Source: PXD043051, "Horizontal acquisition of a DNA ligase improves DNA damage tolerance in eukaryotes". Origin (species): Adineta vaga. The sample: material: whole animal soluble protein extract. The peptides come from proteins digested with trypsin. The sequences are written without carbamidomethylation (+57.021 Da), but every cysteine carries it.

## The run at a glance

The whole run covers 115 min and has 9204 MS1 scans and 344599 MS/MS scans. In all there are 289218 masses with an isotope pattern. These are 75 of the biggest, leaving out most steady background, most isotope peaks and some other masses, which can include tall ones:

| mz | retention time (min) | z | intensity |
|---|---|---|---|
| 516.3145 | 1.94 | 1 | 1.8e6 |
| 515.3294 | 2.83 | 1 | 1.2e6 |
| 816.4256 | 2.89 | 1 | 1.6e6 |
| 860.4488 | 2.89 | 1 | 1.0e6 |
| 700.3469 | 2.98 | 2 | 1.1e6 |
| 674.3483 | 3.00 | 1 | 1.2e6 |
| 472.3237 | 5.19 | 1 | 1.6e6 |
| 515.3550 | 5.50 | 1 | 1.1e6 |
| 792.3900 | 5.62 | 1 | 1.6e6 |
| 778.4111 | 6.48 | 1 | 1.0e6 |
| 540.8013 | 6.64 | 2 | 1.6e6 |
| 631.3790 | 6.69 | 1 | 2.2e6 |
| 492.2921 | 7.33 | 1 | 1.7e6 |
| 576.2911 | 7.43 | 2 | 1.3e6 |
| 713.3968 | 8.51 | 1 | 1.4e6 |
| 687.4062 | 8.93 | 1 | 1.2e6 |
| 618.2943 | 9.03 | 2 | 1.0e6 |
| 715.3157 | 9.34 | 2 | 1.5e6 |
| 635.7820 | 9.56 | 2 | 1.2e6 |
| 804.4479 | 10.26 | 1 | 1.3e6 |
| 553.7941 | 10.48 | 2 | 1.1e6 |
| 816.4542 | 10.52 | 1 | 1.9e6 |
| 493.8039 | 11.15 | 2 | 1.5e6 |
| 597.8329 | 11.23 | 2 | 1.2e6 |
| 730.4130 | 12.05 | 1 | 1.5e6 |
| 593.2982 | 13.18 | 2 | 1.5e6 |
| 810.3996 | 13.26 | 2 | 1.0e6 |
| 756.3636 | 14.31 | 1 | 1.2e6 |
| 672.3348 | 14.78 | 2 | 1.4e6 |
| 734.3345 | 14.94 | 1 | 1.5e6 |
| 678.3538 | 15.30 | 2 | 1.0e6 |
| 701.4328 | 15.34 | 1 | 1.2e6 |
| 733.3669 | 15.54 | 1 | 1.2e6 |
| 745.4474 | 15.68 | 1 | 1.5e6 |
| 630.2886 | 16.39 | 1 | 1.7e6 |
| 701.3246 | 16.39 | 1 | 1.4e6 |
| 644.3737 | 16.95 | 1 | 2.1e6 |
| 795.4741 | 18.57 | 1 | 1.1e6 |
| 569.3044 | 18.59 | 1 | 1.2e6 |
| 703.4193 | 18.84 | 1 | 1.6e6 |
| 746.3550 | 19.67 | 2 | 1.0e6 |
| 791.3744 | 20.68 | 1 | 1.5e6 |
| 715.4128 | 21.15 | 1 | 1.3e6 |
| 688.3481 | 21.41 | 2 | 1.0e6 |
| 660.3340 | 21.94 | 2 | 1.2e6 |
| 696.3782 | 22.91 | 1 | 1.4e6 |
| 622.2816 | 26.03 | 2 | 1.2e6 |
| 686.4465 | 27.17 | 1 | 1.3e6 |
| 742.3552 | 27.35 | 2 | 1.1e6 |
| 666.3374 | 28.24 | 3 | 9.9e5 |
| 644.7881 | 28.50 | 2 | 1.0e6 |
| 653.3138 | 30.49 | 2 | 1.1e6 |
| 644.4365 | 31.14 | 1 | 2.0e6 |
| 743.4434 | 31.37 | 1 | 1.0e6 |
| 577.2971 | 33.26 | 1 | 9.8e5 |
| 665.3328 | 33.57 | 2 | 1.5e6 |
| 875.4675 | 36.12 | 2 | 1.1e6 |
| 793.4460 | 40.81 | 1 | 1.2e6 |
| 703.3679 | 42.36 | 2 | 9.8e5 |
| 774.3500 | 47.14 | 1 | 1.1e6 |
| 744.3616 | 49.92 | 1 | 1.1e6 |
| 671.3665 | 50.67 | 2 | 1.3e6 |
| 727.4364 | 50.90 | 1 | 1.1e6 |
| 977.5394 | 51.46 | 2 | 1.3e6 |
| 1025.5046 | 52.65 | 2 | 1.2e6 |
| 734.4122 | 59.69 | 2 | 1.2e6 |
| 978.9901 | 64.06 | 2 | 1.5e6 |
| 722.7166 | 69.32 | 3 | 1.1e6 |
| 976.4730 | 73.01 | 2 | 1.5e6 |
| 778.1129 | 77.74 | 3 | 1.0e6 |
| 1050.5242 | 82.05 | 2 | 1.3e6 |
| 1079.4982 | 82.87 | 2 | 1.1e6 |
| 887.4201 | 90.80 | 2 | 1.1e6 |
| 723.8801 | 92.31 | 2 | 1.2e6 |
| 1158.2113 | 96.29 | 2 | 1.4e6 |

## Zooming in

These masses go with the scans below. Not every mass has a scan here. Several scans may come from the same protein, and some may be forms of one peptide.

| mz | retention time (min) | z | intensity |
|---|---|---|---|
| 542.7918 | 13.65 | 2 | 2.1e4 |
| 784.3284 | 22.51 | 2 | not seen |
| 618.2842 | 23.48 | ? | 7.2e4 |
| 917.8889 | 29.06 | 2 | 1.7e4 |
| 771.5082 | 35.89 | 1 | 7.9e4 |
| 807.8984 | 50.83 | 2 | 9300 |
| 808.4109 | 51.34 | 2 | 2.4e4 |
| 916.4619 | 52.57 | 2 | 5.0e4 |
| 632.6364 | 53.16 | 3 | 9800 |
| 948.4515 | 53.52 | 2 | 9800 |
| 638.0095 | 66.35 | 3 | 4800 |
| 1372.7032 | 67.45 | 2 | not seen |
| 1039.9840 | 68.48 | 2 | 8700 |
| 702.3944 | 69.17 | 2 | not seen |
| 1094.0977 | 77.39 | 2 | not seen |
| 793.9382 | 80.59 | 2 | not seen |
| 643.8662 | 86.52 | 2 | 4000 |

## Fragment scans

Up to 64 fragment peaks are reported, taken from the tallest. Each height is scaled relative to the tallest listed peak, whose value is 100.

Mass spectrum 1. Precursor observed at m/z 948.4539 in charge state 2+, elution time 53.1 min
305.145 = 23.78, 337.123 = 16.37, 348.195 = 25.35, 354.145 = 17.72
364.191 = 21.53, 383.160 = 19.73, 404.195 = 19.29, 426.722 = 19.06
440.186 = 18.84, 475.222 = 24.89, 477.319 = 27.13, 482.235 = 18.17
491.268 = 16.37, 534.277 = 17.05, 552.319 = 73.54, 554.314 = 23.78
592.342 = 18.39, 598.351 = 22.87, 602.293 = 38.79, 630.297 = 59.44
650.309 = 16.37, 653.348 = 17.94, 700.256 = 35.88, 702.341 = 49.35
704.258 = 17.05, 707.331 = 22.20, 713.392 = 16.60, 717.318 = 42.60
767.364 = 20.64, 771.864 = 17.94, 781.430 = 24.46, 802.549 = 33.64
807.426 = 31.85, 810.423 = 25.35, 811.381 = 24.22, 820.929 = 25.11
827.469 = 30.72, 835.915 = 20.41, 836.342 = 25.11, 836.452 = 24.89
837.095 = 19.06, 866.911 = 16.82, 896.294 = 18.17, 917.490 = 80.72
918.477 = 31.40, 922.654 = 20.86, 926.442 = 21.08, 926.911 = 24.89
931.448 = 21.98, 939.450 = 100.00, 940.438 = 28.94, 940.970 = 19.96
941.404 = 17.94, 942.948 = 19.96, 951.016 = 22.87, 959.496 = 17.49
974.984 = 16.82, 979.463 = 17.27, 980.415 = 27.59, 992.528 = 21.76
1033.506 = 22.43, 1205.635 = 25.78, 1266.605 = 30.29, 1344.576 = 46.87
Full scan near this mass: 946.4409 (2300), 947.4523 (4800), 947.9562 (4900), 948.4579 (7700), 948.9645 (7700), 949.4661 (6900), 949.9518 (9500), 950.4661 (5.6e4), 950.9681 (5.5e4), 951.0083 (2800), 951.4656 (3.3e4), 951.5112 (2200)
Marked peaks: 552.319 [y4], 917.490 [y7], 1266.605 [y10], 702.341 [y11++], 866.911 [y14++], 364.191 [b3], 630.297 [b5], 717.318 [b6], 1344.576 [b11], 650.309 [y5-NH3], 475.222 [b4-H2O], 602.293 [a5], 939.450 [precursor-H2O++]
Putative peptide: YLSEHSFDHLDYLTR
Est. probability: 0.98

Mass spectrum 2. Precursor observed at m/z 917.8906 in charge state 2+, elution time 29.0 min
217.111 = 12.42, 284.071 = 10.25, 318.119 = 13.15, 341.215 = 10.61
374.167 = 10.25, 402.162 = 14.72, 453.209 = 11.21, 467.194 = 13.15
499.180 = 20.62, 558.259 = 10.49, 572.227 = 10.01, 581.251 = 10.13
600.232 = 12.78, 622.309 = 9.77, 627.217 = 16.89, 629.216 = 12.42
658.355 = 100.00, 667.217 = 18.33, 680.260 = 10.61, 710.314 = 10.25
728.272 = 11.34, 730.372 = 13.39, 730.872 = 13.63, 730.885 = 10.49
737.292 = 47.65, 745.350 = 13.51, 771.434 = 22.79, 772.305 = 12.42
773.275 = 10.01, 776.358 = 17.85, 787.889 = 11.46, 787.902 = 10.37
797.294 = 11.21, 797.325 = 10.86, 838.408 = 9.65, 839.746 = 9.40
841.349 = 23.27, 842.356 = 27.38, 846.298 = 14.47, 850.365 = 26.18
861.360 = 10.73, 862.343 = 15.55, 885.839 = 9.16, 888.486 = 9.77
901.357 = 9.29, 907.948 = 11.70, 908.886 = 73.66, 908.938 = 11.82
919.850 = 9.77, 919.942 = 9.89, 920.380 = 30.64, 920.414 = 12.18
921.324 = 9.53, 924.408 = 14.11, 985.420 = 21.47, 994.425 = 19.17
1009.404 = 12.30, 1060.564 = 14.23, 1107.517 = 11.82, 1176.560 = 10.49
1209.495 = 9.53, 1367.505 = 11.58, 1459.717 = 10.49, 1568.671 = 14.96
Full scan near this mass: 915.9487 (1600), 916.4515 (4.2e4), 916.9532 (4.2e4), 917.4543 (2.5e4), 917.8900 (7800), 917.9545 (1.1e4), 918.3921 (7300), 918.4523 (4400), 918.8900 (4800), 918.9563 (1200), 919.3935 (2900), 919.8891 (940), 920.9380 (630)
Marked peaks: 680.260 [y5], 737.292 [y6], 850.365 [y7], 994.425 [y9], 1107.517 [y10], 1568.671 [y14], 627.217 [b5], 728.272 [b6], 841.349 [b7], 985.420 [b9], 318.119 [y2-NH3], 920.380 [y8-NH3], 908.886 [precursor-H2O++]
Putative peptide: HECAETLGSIGTDECR
Est. probability: 0.90

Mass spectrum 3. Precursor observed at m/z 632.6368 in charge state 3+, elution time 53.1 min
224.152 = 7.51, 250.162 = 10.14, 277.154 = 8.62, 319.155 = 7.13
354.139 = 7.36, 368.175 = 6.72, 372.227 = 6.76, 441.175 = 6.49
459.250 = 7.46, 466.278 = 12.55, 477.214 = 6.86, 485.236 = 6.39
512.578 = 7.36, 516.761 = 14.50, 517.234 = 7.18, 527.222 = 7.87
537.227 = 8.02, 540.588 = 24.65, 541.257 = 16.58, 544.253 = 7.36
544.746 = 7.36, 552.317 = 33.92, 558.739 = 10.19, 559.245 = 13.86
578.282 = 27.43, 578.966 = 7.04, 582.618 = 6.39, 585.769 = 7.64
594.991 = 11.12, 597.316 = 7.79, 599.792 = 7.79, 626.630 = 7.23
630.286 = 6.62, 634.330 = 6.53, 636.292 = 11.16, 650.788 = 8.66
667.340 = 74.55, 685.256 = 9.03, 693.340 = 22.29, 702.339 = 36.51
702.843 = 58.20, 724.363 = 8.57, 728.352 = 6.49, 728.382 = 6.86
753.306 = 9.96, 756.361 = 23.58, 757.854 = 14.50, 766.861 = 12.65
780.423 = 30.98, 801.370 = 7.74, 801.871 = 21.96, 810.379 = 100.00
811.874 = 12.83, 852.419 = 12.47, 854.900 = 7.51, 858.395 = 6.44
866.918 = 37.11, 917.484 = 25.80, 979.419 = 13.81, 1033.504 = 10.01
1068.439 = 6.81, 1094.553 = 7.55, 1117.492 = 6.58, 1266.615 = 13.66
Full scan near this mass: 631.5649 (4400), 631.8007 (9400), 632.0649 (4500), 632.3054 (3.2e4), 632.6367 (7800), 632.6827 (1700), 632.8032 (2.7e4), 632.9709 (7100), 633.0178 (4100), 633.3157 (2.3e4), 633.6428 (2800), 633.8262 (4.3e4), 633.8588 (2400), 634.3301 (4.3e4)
Same neutral mass as scan 1, in a different charge state and at about the same time. Shared peaks include scan 1's b5, y4, y7, y10, y11++ and y14++.
Marked peaks: 552.317 [y4], 667.340 [y5], 780.423 [y6], 917.484 [y7], 459.250 [y7++], 516.761 [y8++], 1266.615 [y10], 702.339 [y11++], 766.861 [y12++], 810.379 [y13++], 540.588 [y13+++], 866.918 [y14++], 578.282 [y14+++], 277.154 [b2], 630.286 [b5], 979.419 [b8], 558.739 [b9++], 372.227 [y3-NH3], 693.340 [y11-H2O++], 757.854 [y12-H2O++], 801.370 [y13-H2O++], 858.395 [y14-NH3++], 801.871 [b13-H2O++], 626.630 [precursor-H2O+++], 354.139 [int(SEH)], 441.175 [int(SEHS)], 559.245 [b9++ iso1], 702.843 [y11++ iso1]
Putative peptide: YLSEHSFDHLDYLTR
Est. probability: 0.99
Looks chimeric with: LQQFFNHHMFVLEQEEYKR, 4+, precursor 631.56. Ions: 466.278 [y3], 724.363 [y5], 852.419 [y6], 1094.553 [y8]

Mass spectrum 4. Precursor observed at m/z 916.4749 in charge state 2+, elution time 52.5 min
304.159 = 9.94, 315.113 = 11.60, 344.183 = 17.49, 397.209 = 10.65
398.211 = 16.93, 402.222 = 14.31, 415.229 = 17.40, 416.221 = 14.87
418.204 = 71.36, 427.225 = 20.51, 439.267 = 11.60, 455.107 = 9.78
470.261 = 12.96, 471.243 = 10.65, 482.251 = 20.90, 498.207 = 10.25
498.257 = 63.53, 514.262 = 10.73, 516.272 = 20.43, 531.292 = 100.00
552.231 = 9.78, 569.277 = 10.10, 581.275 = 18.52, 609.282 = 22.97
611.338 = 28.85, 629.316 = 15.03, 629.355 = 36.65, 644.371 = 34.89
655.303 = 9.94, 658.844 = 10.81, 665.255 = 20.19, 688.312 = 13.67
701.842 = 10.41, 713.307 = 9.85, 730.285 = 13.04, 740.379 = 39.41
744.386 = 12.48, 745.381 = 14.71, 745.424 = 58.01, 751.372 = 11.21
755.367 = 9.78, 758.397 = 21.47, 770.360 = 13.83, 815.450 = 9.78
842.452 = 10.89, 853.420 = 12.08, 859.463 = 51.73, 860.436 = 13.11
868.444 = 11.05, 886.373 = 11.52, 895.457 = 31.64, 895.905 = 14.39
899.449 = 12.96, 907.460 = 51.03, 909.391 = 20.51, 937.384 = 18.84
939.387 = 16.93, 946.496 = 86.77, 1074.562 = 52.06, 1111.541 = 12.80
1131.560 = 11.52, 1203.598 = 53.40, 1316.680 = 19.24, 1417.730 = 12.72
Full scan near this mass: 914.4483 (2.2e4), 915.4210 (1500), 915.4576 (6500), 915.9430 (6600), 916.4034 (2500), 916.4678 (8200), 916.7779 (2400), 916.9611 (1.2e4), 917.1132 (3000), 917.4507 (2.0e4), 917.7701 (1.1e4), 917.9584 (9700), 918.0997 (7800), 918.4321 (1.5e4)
Marked peaks: 304.159 [y2], 418.204 [y3], 531.292 [y4], 644.371 [y5], 745.424 [y6], 859.463 [y7], 946.496 [y8], 1074.562 [y9], 1203.598 [y10], 1316.680 [y11], 658.844 [y11++], 1417.730 [y12], 344.183 [b3], 516.272 [b5], 629.355 [b6], 758.397 [b7], 514.262 [y4-NH3], 842.452 [y7-NH3], 397.209 [b4-H2O], 498.257 [b5-H2O], 611.338 [b6-H2O], 740.379 [b7-H2O], 868.444 [b8-H2O], 907.460 [precursor-H2O++], 470.261 [int(LLNE)]
Putative peptide: LTEATLEQSNTLLNER
Est. probability: 0.99

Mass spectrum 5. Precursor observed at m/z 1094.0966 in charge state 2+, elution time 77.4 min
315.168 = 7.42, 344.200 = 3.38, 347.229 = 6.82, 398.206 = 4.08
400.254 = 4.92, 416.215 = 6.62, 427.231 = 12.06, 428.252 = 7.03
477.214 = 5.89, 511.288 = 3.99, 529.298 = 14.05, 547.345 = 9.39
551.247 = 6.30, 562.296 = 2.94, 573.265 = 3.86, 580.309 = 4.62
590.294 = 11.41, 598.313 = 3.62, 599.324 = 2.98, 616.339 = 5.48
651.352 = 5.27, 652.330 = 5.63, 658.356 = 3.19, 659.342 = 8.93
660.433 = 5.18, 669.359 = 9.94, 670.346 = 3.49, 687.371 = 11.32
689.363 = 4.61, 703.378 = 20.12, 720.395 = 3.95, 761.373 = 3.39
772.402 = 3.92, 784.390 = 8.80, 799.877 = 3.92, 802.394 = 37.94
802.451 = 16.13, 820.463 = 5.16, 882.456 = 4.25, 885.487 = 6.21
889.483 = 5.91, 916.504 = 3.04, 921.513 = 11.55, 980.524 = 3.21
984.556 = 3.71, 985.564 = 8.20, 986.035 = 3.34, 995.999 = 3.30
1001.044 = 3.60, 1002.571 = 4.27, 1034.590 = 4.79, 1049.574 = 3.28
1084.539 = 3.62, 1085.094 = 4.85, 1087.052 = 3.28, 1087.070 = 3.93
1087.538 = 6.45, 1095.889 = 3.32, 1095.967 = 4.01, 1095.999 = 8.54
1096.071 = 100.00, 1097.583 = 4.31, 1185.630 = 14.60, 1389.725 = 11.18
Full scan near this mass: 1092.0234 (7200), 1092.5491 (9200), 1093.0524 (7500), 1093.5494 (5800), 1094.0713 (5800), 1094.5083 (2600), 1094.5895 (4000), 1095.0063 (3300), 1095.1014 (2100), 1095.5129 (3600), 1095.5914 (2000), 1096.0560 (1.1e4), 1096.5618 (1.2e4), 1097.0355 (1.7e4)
Marked peaks: no assignments
Putative peptide: unknown

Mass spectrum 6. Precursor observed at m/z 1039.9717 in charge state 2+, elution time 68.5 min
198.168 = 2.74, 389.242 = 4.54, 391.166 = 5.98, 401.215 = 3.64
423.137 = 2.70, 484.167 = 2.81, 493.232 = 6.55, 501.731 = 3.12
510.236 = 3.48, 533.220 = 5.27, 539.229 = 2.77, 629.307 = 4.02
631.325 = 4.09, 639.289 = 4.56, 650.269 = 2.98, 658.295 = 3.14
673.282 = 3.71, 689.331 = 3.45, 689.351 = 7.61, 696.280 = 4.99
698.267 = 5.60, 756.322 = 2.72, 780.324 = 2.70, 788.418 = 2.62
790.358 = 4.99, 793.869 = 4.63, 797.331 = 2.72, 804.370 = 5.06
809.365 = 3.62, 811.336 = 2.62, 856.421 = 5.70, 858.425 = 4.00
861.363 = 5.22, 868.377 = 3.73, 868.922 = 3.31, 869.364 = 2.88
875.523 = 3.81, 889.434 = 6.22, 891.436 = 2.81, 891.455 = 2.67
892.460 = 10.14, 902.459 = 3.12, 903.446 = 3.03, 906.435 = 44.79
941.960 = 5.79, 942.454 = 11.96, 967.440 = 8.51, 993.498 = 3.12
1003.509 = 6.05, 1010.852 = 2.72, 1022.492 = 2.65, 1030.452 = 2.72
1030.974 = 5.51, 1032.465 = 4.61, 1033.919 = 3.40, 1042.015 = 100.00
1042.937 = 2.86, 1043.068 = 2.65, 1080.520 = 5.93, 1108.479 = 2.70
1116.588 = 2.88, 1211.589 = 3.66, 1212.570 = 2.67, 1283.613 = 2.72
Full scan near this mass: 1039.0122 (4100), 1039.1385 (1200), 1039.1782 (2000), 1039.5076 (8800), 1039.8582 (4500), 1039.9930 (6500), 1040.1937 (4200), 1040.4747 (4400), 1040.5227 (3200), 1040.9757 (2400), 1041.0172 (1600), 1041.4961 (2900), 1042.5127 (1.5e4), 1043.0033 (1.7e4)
Marked peaks: 892.460 [y8], 993.498 [y9], 1211.589 [y11], 391.166 [b3], 698.267 [b5], 797.331 [b6], 868.377 [b7], 1030.974 [precursor-H2O++]
Putative peptide: FDQFCVASMTGGYQAQIR
Est. probability: 0.55
Next best: another sequence or form 0.45

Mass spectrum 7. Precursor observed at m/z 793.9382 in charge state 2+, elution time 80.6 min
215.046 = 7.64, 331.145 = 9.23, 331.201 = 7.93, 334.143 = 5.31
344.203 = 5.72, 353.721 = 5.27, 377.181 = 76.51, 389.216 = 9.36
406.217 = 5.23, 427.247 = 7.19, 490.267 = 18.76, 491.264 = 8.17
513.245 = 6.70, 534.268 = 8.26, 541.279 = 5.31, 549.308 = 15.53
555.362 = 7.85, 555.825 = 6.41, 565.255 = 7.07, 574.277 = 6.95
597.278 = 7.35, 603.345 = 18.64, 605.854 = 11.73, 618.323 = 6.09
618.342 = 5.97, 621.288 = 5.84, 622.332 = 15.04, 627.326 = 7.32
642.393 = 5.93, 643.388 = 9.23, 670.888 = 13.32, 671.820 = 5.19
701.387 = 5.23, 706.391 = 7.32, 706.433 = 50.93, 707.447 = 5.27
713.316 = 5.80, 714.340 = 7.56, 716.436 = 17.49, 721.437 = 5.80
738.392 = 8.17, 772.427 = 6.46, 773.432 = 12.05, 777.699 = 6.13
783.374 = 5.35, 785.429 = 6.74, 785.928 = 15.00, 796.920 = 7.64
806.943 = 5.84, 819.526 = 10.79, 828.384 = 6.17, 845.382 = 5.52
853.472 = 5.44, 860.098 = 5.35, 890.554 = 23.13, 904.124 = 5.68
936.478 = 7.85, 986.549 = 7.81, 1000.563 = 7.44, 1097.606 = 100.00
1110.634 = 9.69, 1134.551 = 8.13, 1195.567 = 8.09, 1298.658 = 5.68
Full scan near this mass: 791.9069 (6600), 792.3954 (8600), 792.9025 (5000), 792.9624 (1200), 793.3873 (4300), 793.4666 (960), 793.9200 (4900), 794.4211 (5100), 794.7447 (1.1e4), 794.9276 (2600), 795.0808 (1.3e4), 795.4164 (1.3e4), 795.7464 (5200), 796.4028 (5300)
Marked peaks: 603.345 [y5], 716.436 [y6], 427.247 [y7++], 1000.563 [y8], 377.181 [b3], 490.267 [b4], 1097.606 [b9], 549.308 [b9++], 605.854 [b10++], 785.429 [precursor-NH3++], 389.216 [int(FQI)], 721.437 [int(PFHLIL)]
Putative peptide: TFQIPFHLILSDR
Est. probability: 0.99

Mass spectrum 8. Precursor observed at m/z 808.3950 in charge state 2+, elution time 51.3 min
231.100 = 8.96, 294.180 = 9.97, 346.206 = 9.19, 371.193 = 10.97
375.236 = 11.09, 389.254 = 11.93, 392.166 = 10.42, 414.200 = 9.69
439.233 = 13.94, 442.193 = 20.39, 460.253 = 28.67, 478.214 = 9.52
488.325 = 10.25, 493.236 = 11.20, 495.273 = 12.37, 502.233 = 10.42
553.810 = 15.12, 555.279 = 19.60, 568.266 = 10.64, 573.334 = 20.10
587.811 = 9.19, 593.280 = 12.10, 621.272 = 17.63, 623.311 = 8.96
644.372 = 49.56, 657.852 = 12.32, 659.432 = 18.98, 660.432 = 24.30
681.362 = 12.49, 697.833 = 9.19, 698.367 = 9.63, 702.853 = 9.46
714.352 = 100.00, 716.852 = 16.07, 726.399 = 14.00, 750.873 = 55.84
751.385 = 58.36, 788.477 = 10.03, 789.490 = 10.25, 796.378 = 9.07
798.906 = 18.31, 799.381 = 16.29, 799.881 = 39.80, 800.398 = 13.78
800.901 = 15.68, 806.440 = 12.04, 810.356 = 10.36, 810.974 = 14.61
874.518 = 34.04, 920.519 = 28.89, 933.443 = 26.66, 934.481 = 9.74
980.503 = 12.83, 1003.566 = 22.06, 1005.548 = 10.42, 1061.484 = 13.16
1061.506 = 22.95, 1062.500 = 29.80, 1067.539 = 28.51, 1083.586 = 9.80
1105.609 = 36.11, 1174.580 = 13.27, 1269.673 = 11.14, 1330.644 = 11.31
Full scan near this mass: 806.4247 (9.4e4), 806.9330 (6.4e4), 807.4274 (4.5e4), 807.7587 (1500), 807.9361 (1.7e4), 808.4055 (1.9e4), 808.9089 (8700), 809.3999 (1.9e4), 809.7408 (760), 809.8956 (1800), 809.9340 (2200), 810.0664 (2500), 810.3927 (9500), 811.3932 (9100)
Marked peaks: 294.180 [y2], 806.440 [y7], 980.503 [y9], 1067.539 [y10], 799.381 [precursor-NH3++], 799.881 [precursor-NH3++ iso1]
Putative peptide: STN(deam)MLSSSSPQLSFK selected as M+1
Est. probability: 0.45
Next best: STNMLSSSSPQLSFK selected as M+2 0.15; another sequence or form 0.40

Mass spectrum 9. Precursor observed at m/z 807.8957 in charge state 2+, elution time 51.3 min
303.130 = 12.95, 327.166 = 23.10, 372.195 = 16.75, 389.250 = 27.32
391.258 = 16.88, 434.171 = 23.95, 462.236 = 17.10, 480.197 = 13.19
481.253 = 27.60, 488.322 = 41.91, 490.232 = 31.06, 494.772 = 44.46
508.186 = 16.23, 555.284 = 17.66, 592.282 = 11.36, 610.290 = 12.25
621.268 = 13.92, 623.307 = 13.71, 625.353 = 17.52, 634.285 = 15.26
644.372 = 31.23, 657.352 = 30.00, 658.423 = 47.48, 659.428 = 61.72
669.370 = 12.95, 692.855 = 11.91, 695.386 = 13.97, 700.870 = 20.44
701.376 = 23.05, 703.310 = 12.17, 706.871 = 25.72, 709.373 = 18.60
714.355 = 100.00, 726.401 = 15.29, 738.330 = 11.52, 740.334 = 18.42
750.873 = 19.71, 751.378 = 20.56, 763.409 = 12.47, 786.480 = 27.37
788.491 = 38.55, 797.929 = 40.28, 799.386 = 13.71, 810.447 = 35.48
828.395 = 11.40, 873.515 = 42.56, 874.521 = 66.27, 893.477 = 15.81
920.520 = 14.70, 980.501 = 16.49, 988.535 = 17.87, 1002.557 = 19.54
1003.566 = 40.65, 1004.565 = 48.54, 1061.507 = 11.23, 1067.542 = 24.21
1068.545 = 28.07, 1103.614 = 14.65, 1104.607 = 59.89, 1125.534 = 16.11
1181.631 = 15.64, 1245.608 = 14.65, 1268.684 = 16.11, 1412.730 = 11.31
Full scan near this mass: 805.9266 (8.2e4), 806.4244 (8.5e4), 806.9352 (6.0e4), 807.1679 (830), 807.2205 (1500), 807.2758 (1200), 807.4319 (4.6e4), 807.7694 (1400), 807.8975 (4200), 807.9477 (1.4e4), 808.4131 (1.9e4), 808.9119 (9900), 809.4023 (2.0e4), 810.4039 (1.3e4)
Marked peaks: 893.477 [y8], 980.501 [y9], 1067.542 [y10], 303.130 [b3], 434.171 [b4], 634.285 [b6], 703.310 [b7-H2O], 1068.545 [y10 iso1]
Putative peptide: STNMLSSSSPQLSFK selected as M+1
Est. probability: 0.70
Next best: another sequence or form 0.30

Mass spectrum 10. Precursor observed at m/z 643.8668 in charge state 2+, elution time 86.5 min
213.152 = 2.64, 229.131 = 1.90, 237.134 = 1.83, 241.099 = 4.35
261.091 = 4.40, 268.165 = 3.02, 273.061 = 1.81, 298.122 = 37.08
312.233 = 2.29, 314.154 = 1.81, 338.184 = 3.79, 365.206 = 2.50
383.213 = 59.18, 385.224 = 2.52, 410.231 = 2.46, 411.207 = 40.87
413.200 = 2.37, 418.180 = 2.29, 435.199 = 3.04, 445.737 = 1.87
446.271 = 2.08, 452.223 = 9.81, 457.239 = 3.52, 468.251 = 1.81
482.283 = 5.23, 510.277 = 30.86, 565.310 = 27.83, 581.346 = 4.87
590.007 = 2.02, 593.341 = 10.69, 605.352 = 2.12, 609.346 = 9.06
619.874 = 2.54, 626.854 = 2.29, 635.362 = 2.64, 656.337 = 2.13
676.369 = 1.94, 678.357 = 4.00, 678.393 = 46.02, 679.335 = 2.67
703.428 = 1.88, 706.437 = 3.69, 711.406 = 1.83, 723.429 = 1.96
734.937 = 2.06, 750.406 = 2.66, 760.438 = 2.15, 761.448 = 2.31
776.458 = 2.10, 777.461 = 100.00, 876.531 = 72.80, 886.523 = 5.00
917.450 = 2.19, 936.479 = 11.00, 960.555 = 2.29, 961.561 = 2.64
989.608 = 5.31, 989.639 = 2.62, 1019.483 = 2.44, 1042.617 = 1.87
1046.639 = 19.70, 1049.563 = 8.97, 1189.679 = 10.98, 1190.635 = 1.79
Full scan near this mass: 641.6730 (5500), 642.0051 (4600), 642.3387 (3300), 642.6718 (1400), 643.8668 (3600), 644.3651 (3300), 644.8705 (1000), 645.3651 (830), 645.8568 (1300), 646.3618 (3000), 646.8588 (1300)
Marked peaks: no assignments
Putative peptide: no peptide assigned

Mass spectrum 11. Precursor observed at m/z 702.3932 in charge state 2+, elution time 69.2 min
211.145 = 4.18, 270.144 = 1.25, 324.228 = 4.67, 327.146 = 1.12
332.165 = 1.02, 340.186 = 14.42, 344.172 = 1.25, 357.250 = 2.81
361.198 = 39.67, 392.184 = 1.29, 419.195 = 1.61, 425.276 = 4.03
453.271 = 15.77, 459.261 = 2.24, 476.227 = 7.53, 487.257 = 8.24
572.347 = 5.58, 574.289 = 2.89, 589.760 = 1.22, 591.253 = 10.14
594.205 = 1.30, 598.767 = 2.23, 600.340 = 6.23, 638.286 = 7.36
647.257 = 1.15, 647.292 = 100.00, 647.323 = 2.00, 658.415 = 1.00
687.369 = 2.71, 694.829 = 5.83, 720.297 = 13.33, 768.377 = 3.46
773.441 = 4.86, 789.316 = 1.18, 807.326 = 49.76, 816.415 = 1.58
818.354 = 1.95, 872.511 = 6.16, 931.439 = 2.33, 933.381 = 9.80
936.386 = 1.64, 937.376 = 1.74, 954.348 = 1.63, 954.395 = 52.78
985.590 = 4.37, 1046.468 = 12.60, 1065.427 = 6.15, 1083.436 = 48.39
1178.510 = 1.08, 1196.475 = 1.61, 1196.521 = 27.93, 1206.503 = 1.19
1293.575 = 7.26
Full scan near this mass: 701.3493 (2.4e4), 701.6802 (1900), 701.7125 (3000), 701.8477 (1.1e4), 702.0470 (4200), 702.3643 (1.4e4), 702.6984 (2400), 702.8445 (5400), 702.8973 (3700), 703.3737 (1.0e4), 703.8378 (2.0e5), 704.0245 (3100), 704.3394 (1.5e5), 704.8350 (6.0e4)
Marked peaks: 357.250 [y3], 658.415 [y6], 773.441 [y7], 872.511 [y8], 985.590 [y9], 419.195 [b4], 270.144 [b3-H2O]
Putative peptide: LSSMLVDTSLPLK
Est. probability: 0.90

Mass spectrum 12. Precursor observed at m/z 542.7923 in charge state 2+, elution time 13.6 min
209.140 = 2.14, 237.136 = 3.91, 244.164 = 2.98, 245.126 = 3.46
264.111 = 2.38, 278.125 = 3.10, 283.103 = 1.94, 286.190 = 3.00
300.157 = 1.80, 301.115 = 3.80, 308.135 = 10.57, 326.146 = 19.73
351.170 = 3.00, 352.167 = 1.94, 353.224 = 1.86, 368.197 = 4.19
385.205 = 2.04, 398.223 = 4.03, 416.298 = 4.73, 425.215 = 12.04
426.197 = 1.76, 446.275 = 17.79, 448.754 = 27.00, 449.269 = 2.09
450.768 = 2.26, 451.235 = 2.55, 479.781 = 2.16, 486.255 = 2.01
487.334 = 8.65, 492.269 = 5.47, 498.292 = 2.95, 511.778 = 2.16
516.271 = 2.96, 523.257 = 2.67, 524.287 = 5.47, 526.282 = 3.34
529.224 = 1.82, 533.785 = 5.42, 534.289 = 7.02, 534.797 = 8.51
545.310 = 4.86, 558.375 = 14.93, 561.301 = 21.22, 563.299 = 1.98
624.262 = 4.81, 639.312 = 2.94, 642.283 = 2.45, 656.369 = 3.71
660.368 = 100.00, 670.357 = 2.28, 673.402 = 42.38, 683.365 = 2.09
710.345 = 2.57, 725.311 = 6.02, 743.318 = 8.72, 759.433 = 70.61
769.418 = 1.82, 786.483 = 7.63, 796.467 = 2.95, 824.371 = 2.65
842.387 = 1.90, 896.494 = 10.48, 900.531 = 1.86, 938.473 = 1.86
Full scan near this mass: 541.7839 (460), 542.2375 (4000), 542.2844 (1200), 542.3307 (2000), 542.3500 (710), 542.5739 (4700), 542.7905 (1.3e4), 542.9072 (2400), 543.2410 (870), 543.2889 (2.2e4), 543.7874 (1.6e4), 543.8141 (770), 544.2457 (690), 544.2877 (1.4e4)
Marked peaks: 446.275 [y4], 561.301 [y5], 660.368 [y6], 759.433 [y7], 896.494 [y8], 448.754 [y8++], 492.269 [y9++], 326.146 [b3], 425.215 [b4], 524.287 [b5], 639.312 [b6], 710.345 [b7], 245.126 [y2-NH3], 308.135 [b3-H2O], 533.785 [precursor-H2O++], 209.140 [int(HV-CO)], 237.136 [int(HV)], 300.157 [int(DAI)], 451.235 [int(HVVD)], 534.289 [precursor-H2O++ iso1]
Putative peptide: TSHVVDAISR
Est. probability: 0.99

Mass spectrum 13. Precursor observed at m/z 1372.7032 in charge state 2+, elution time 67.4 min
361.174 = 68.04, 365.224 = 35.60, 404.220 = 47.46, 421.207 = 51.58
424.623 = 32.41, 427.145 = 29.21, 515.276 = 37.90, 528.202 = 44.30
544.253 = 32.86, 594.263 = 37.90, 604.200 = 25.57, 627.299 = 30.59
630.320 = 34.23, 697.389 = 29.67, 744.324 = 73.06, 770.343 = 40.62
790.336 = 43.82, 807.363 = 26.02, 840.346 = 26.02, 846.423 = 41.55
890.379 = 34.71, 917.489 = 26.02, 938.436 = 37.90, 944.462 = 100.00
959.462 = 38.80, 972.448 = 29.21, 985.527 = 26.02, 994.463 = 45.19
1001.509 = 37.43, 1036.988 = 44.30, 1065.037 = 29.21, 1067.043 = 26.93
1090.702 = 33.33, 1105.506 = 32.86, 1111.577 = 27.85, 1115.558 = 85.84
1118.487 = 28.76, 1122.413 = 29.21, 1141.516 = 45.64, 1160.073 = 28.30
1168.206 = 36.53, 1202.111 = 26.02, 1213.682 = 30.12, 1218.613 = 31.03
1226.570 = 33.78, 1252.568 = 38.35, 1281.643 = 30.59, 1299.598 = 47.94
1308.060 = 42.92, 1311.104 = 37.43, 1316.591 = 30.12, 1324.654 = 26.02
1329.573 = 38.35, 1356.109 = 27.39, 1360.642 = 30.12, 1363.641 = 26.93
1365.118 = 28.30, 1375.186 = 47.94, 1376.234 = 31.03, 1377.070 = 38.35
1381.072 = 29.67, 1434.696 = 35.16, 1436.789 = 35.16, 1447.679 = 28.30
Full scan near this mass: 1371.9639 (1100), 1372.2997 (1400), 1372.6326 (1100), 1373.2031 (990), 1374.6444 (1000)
Marked peaks: no assignments
Putative peptide: unknown

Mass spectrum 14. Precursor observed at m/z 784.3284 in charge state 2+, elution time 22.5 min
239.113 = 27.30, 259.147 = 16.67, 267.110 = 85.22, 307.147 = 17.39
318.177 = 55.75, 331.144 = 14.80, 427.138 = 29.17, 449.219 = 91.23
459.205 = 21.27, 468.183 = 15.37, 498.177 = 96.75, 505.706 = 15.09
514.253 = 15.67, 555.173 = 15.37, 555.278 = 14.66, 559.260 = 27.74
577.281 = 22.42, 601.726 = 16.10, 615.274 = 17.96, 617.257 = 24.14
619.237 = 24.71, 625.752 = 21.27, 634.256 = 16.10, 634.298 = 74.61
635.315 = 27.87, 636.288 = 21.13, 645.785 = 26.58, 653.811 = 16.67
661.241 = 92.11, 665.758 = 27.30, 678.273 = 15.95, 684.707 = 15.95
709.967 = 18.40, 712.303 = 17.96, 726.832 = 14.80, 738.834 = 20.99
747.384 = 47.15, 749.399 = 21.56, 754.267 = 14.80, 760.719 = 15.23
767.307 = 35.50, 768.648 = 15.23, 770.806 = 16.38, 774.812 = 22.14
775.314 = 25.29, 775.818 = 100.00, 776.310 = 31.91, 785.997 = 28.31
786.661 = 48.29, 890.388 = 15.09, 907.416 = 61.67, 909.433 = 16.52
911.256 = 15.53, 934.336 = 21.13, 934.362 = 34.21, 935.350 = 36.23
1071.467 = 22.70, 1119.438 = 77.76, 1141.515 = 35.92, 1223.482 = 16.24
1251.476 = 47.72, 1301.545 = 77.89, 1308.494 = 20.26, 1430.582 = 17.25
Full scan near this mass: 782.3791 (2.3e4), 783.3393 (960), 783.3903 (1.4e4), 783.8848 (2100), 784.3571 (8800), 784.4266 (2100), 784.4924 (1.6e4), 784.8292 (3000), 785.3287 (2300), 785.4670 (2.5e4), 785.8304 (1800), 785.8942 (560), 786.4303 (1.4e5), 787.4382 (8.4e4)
Marked peaks: 318.177 [y3], 449.219 [y4], 577.281 [y5], 634.298 [y6], 747.384 [y7], 907.416 [y8], 1141.515 [y10], 1301.545 [y11], 1430.582 [y12], 267.110 [b2], 427.138 [b3], 498.177 [b4], 661.241 [b5], 934.362 [b7], 1119.438 [b9], 890.388 [y8-NH3], 239.113 [a2], 775.314 [precursor-H2O++], 775.818 [precursor-NH3++], 331.144 [int(CLG)], 459.205 [int(CLGQ)], 555.173 [int(CAYC)]
Putative peptide: HECAYCLGQMGNK
Est. probability: 0.99

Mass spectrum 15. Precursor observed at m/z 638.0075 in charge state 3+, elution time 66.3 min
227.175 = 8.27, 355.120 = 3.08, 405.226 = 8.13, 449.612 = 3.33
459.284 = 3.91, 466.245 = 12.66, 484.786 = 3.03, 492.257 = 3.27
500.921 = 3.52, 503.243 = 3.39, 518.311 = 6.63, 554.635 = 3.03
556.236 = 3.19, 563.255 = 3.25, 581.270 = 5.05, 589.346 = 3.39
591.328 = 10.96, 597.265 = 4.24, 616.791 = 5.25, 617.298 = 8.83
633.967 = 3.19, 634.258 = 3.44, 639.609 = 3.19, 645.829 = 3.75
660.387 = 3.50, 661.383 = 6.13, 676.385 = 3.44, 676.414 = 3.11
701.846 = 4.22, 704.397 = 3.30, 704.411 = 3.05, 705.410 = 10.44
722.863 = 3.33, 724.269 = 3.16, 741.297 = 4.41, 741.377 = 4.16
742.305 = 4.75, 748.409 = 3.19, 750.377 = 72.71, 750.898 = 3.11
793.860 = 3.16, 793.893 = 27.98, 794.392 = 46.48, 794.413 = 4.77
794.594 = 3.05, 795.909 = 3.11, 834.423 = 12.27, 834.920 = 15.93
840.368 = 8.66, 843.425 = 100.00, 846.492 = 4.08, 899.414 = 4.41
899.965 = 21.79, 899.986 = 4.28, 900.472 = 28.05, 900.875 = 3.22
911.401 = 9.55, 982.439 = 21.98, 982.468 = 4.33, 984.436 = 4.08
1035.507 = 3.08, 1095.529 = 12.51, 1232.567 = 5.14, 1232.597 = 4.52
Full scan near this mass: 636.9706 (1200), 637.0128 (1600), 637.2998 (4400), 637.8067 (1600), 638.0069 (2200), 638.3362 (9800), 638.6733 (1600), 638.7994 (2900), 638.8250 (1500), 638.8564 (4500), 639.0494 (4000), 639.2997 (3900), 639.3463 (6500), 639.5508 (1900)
Marked peaks: 466.245 [y4], 581.270 [y5], 741.297 [y6], 840.368 [y7], 911.401 [y8], 982.439 [y9], 1095.529 [y10], 1232.597 [y11], 616.791 [y11++], 701.846 [y13++], 750.377 [y14++], 793.893 [y15++], 843.425 [y16++], 899.965 [y17++], 227.175 [b2], 563.255 [y5-H2O], 724.269 [y6-NH3], 741.377 [y14-H2O++], 834.423 [y16-H2O++], 834.920 [y16-NH3++], 405.226 [int(PGLH)], 518.311 [int(PGLHI)], 589.346 [int(PGLHIA)], 794.392 [y15++ iso1], 900.472 [y17++ iso1]
Putative peptide: IIVSPGLHIAAVCDSFGR
Est. probability: 0.99

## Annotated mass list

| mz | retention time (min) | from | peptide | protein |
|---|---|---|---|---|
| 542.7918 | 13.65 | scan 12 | TSHVVDAISR | Deoxyhypusine hydroxylase (A0A814F6Q2) |
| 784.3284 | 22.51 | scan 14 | HECAYCLGQMGNK | Deoxyhypusine hydroxylase (A0A814F6Q2) |
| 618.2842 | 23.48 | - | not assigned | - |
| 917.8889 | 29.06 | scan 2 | HECAETLGSIGTDECR | Deoxyhypusine hydroxylase (A0A814F6Q2) |
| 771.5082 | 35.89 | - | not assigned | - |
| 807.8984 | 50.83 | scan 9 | STNMLSSSSPQLSFK selected as M+1 (uncertain) | Uncharacterized protein (A0A814X078), if the peptide is right |
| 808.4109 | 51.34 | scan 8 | STN(deam)MLSSSSPQLSFK selected as M+1 (only a guess) | Uncharacterized protein (A0A814X078), if the peptide is right |
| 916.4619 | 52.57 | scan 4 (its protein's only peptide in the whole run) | LTEATLEQSNTLLNER | Uncharacterized protein (A0A815GKA3) (rests on one peptide) |
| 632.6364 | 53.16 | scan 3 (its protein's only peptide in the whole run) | YLSEHSFDHLDYLTR | Uncharacterized protein (A0A814DIL5) (rests on one peptide) |
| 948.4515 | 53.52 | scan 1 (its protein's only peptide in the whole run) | YLSEHSFDHLDYLTR | Uncharacterized protein (A0A814DIL5) (rests on one peptide) |
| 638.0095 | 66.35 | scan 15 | IIVSPGLHIAAVCDSFGR | Uncharacterized protein (A0A814X078) |
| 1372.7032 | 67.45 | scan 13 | not assigned | - |
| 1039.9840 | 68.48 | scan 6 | FDQFCVASMTGGYQAQIR (uncertain) | Uncharacterized protein (A0A814X078), if the peptide is right |
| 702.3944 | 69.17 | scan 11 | LSSMLVDTSLPLK | Deoxyhypusine hydroxylase (A0A814F6Q2) |
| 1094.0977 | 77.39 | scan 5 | not assigned | - |
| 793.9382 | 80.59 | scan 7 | TFQIPFHLILSDR | Uncharacterized protein (A0A814X078) |
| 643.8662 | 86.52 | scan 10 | not assigned | - |

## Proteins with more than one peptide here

- Scans 2, 11, 12 and 14: 4 peptides of Deoxyhypusine hydroxylase (XAT740_LOCUS12068, A0A814F6Q2, Adineta ricciae). These scans cover residues 13-25, 48-57, 68-80 and 260-275 of its 322 residues.
- Scans 7 and 15: 2 peptides of Uncharacterized protein (EDS130_LOCUS25972, A0A814X078, Adineta ricciae). These scans cover residues 386-403 and 521-533 of its 1357 residues. Scans 6, 8 and 9 may belong here too.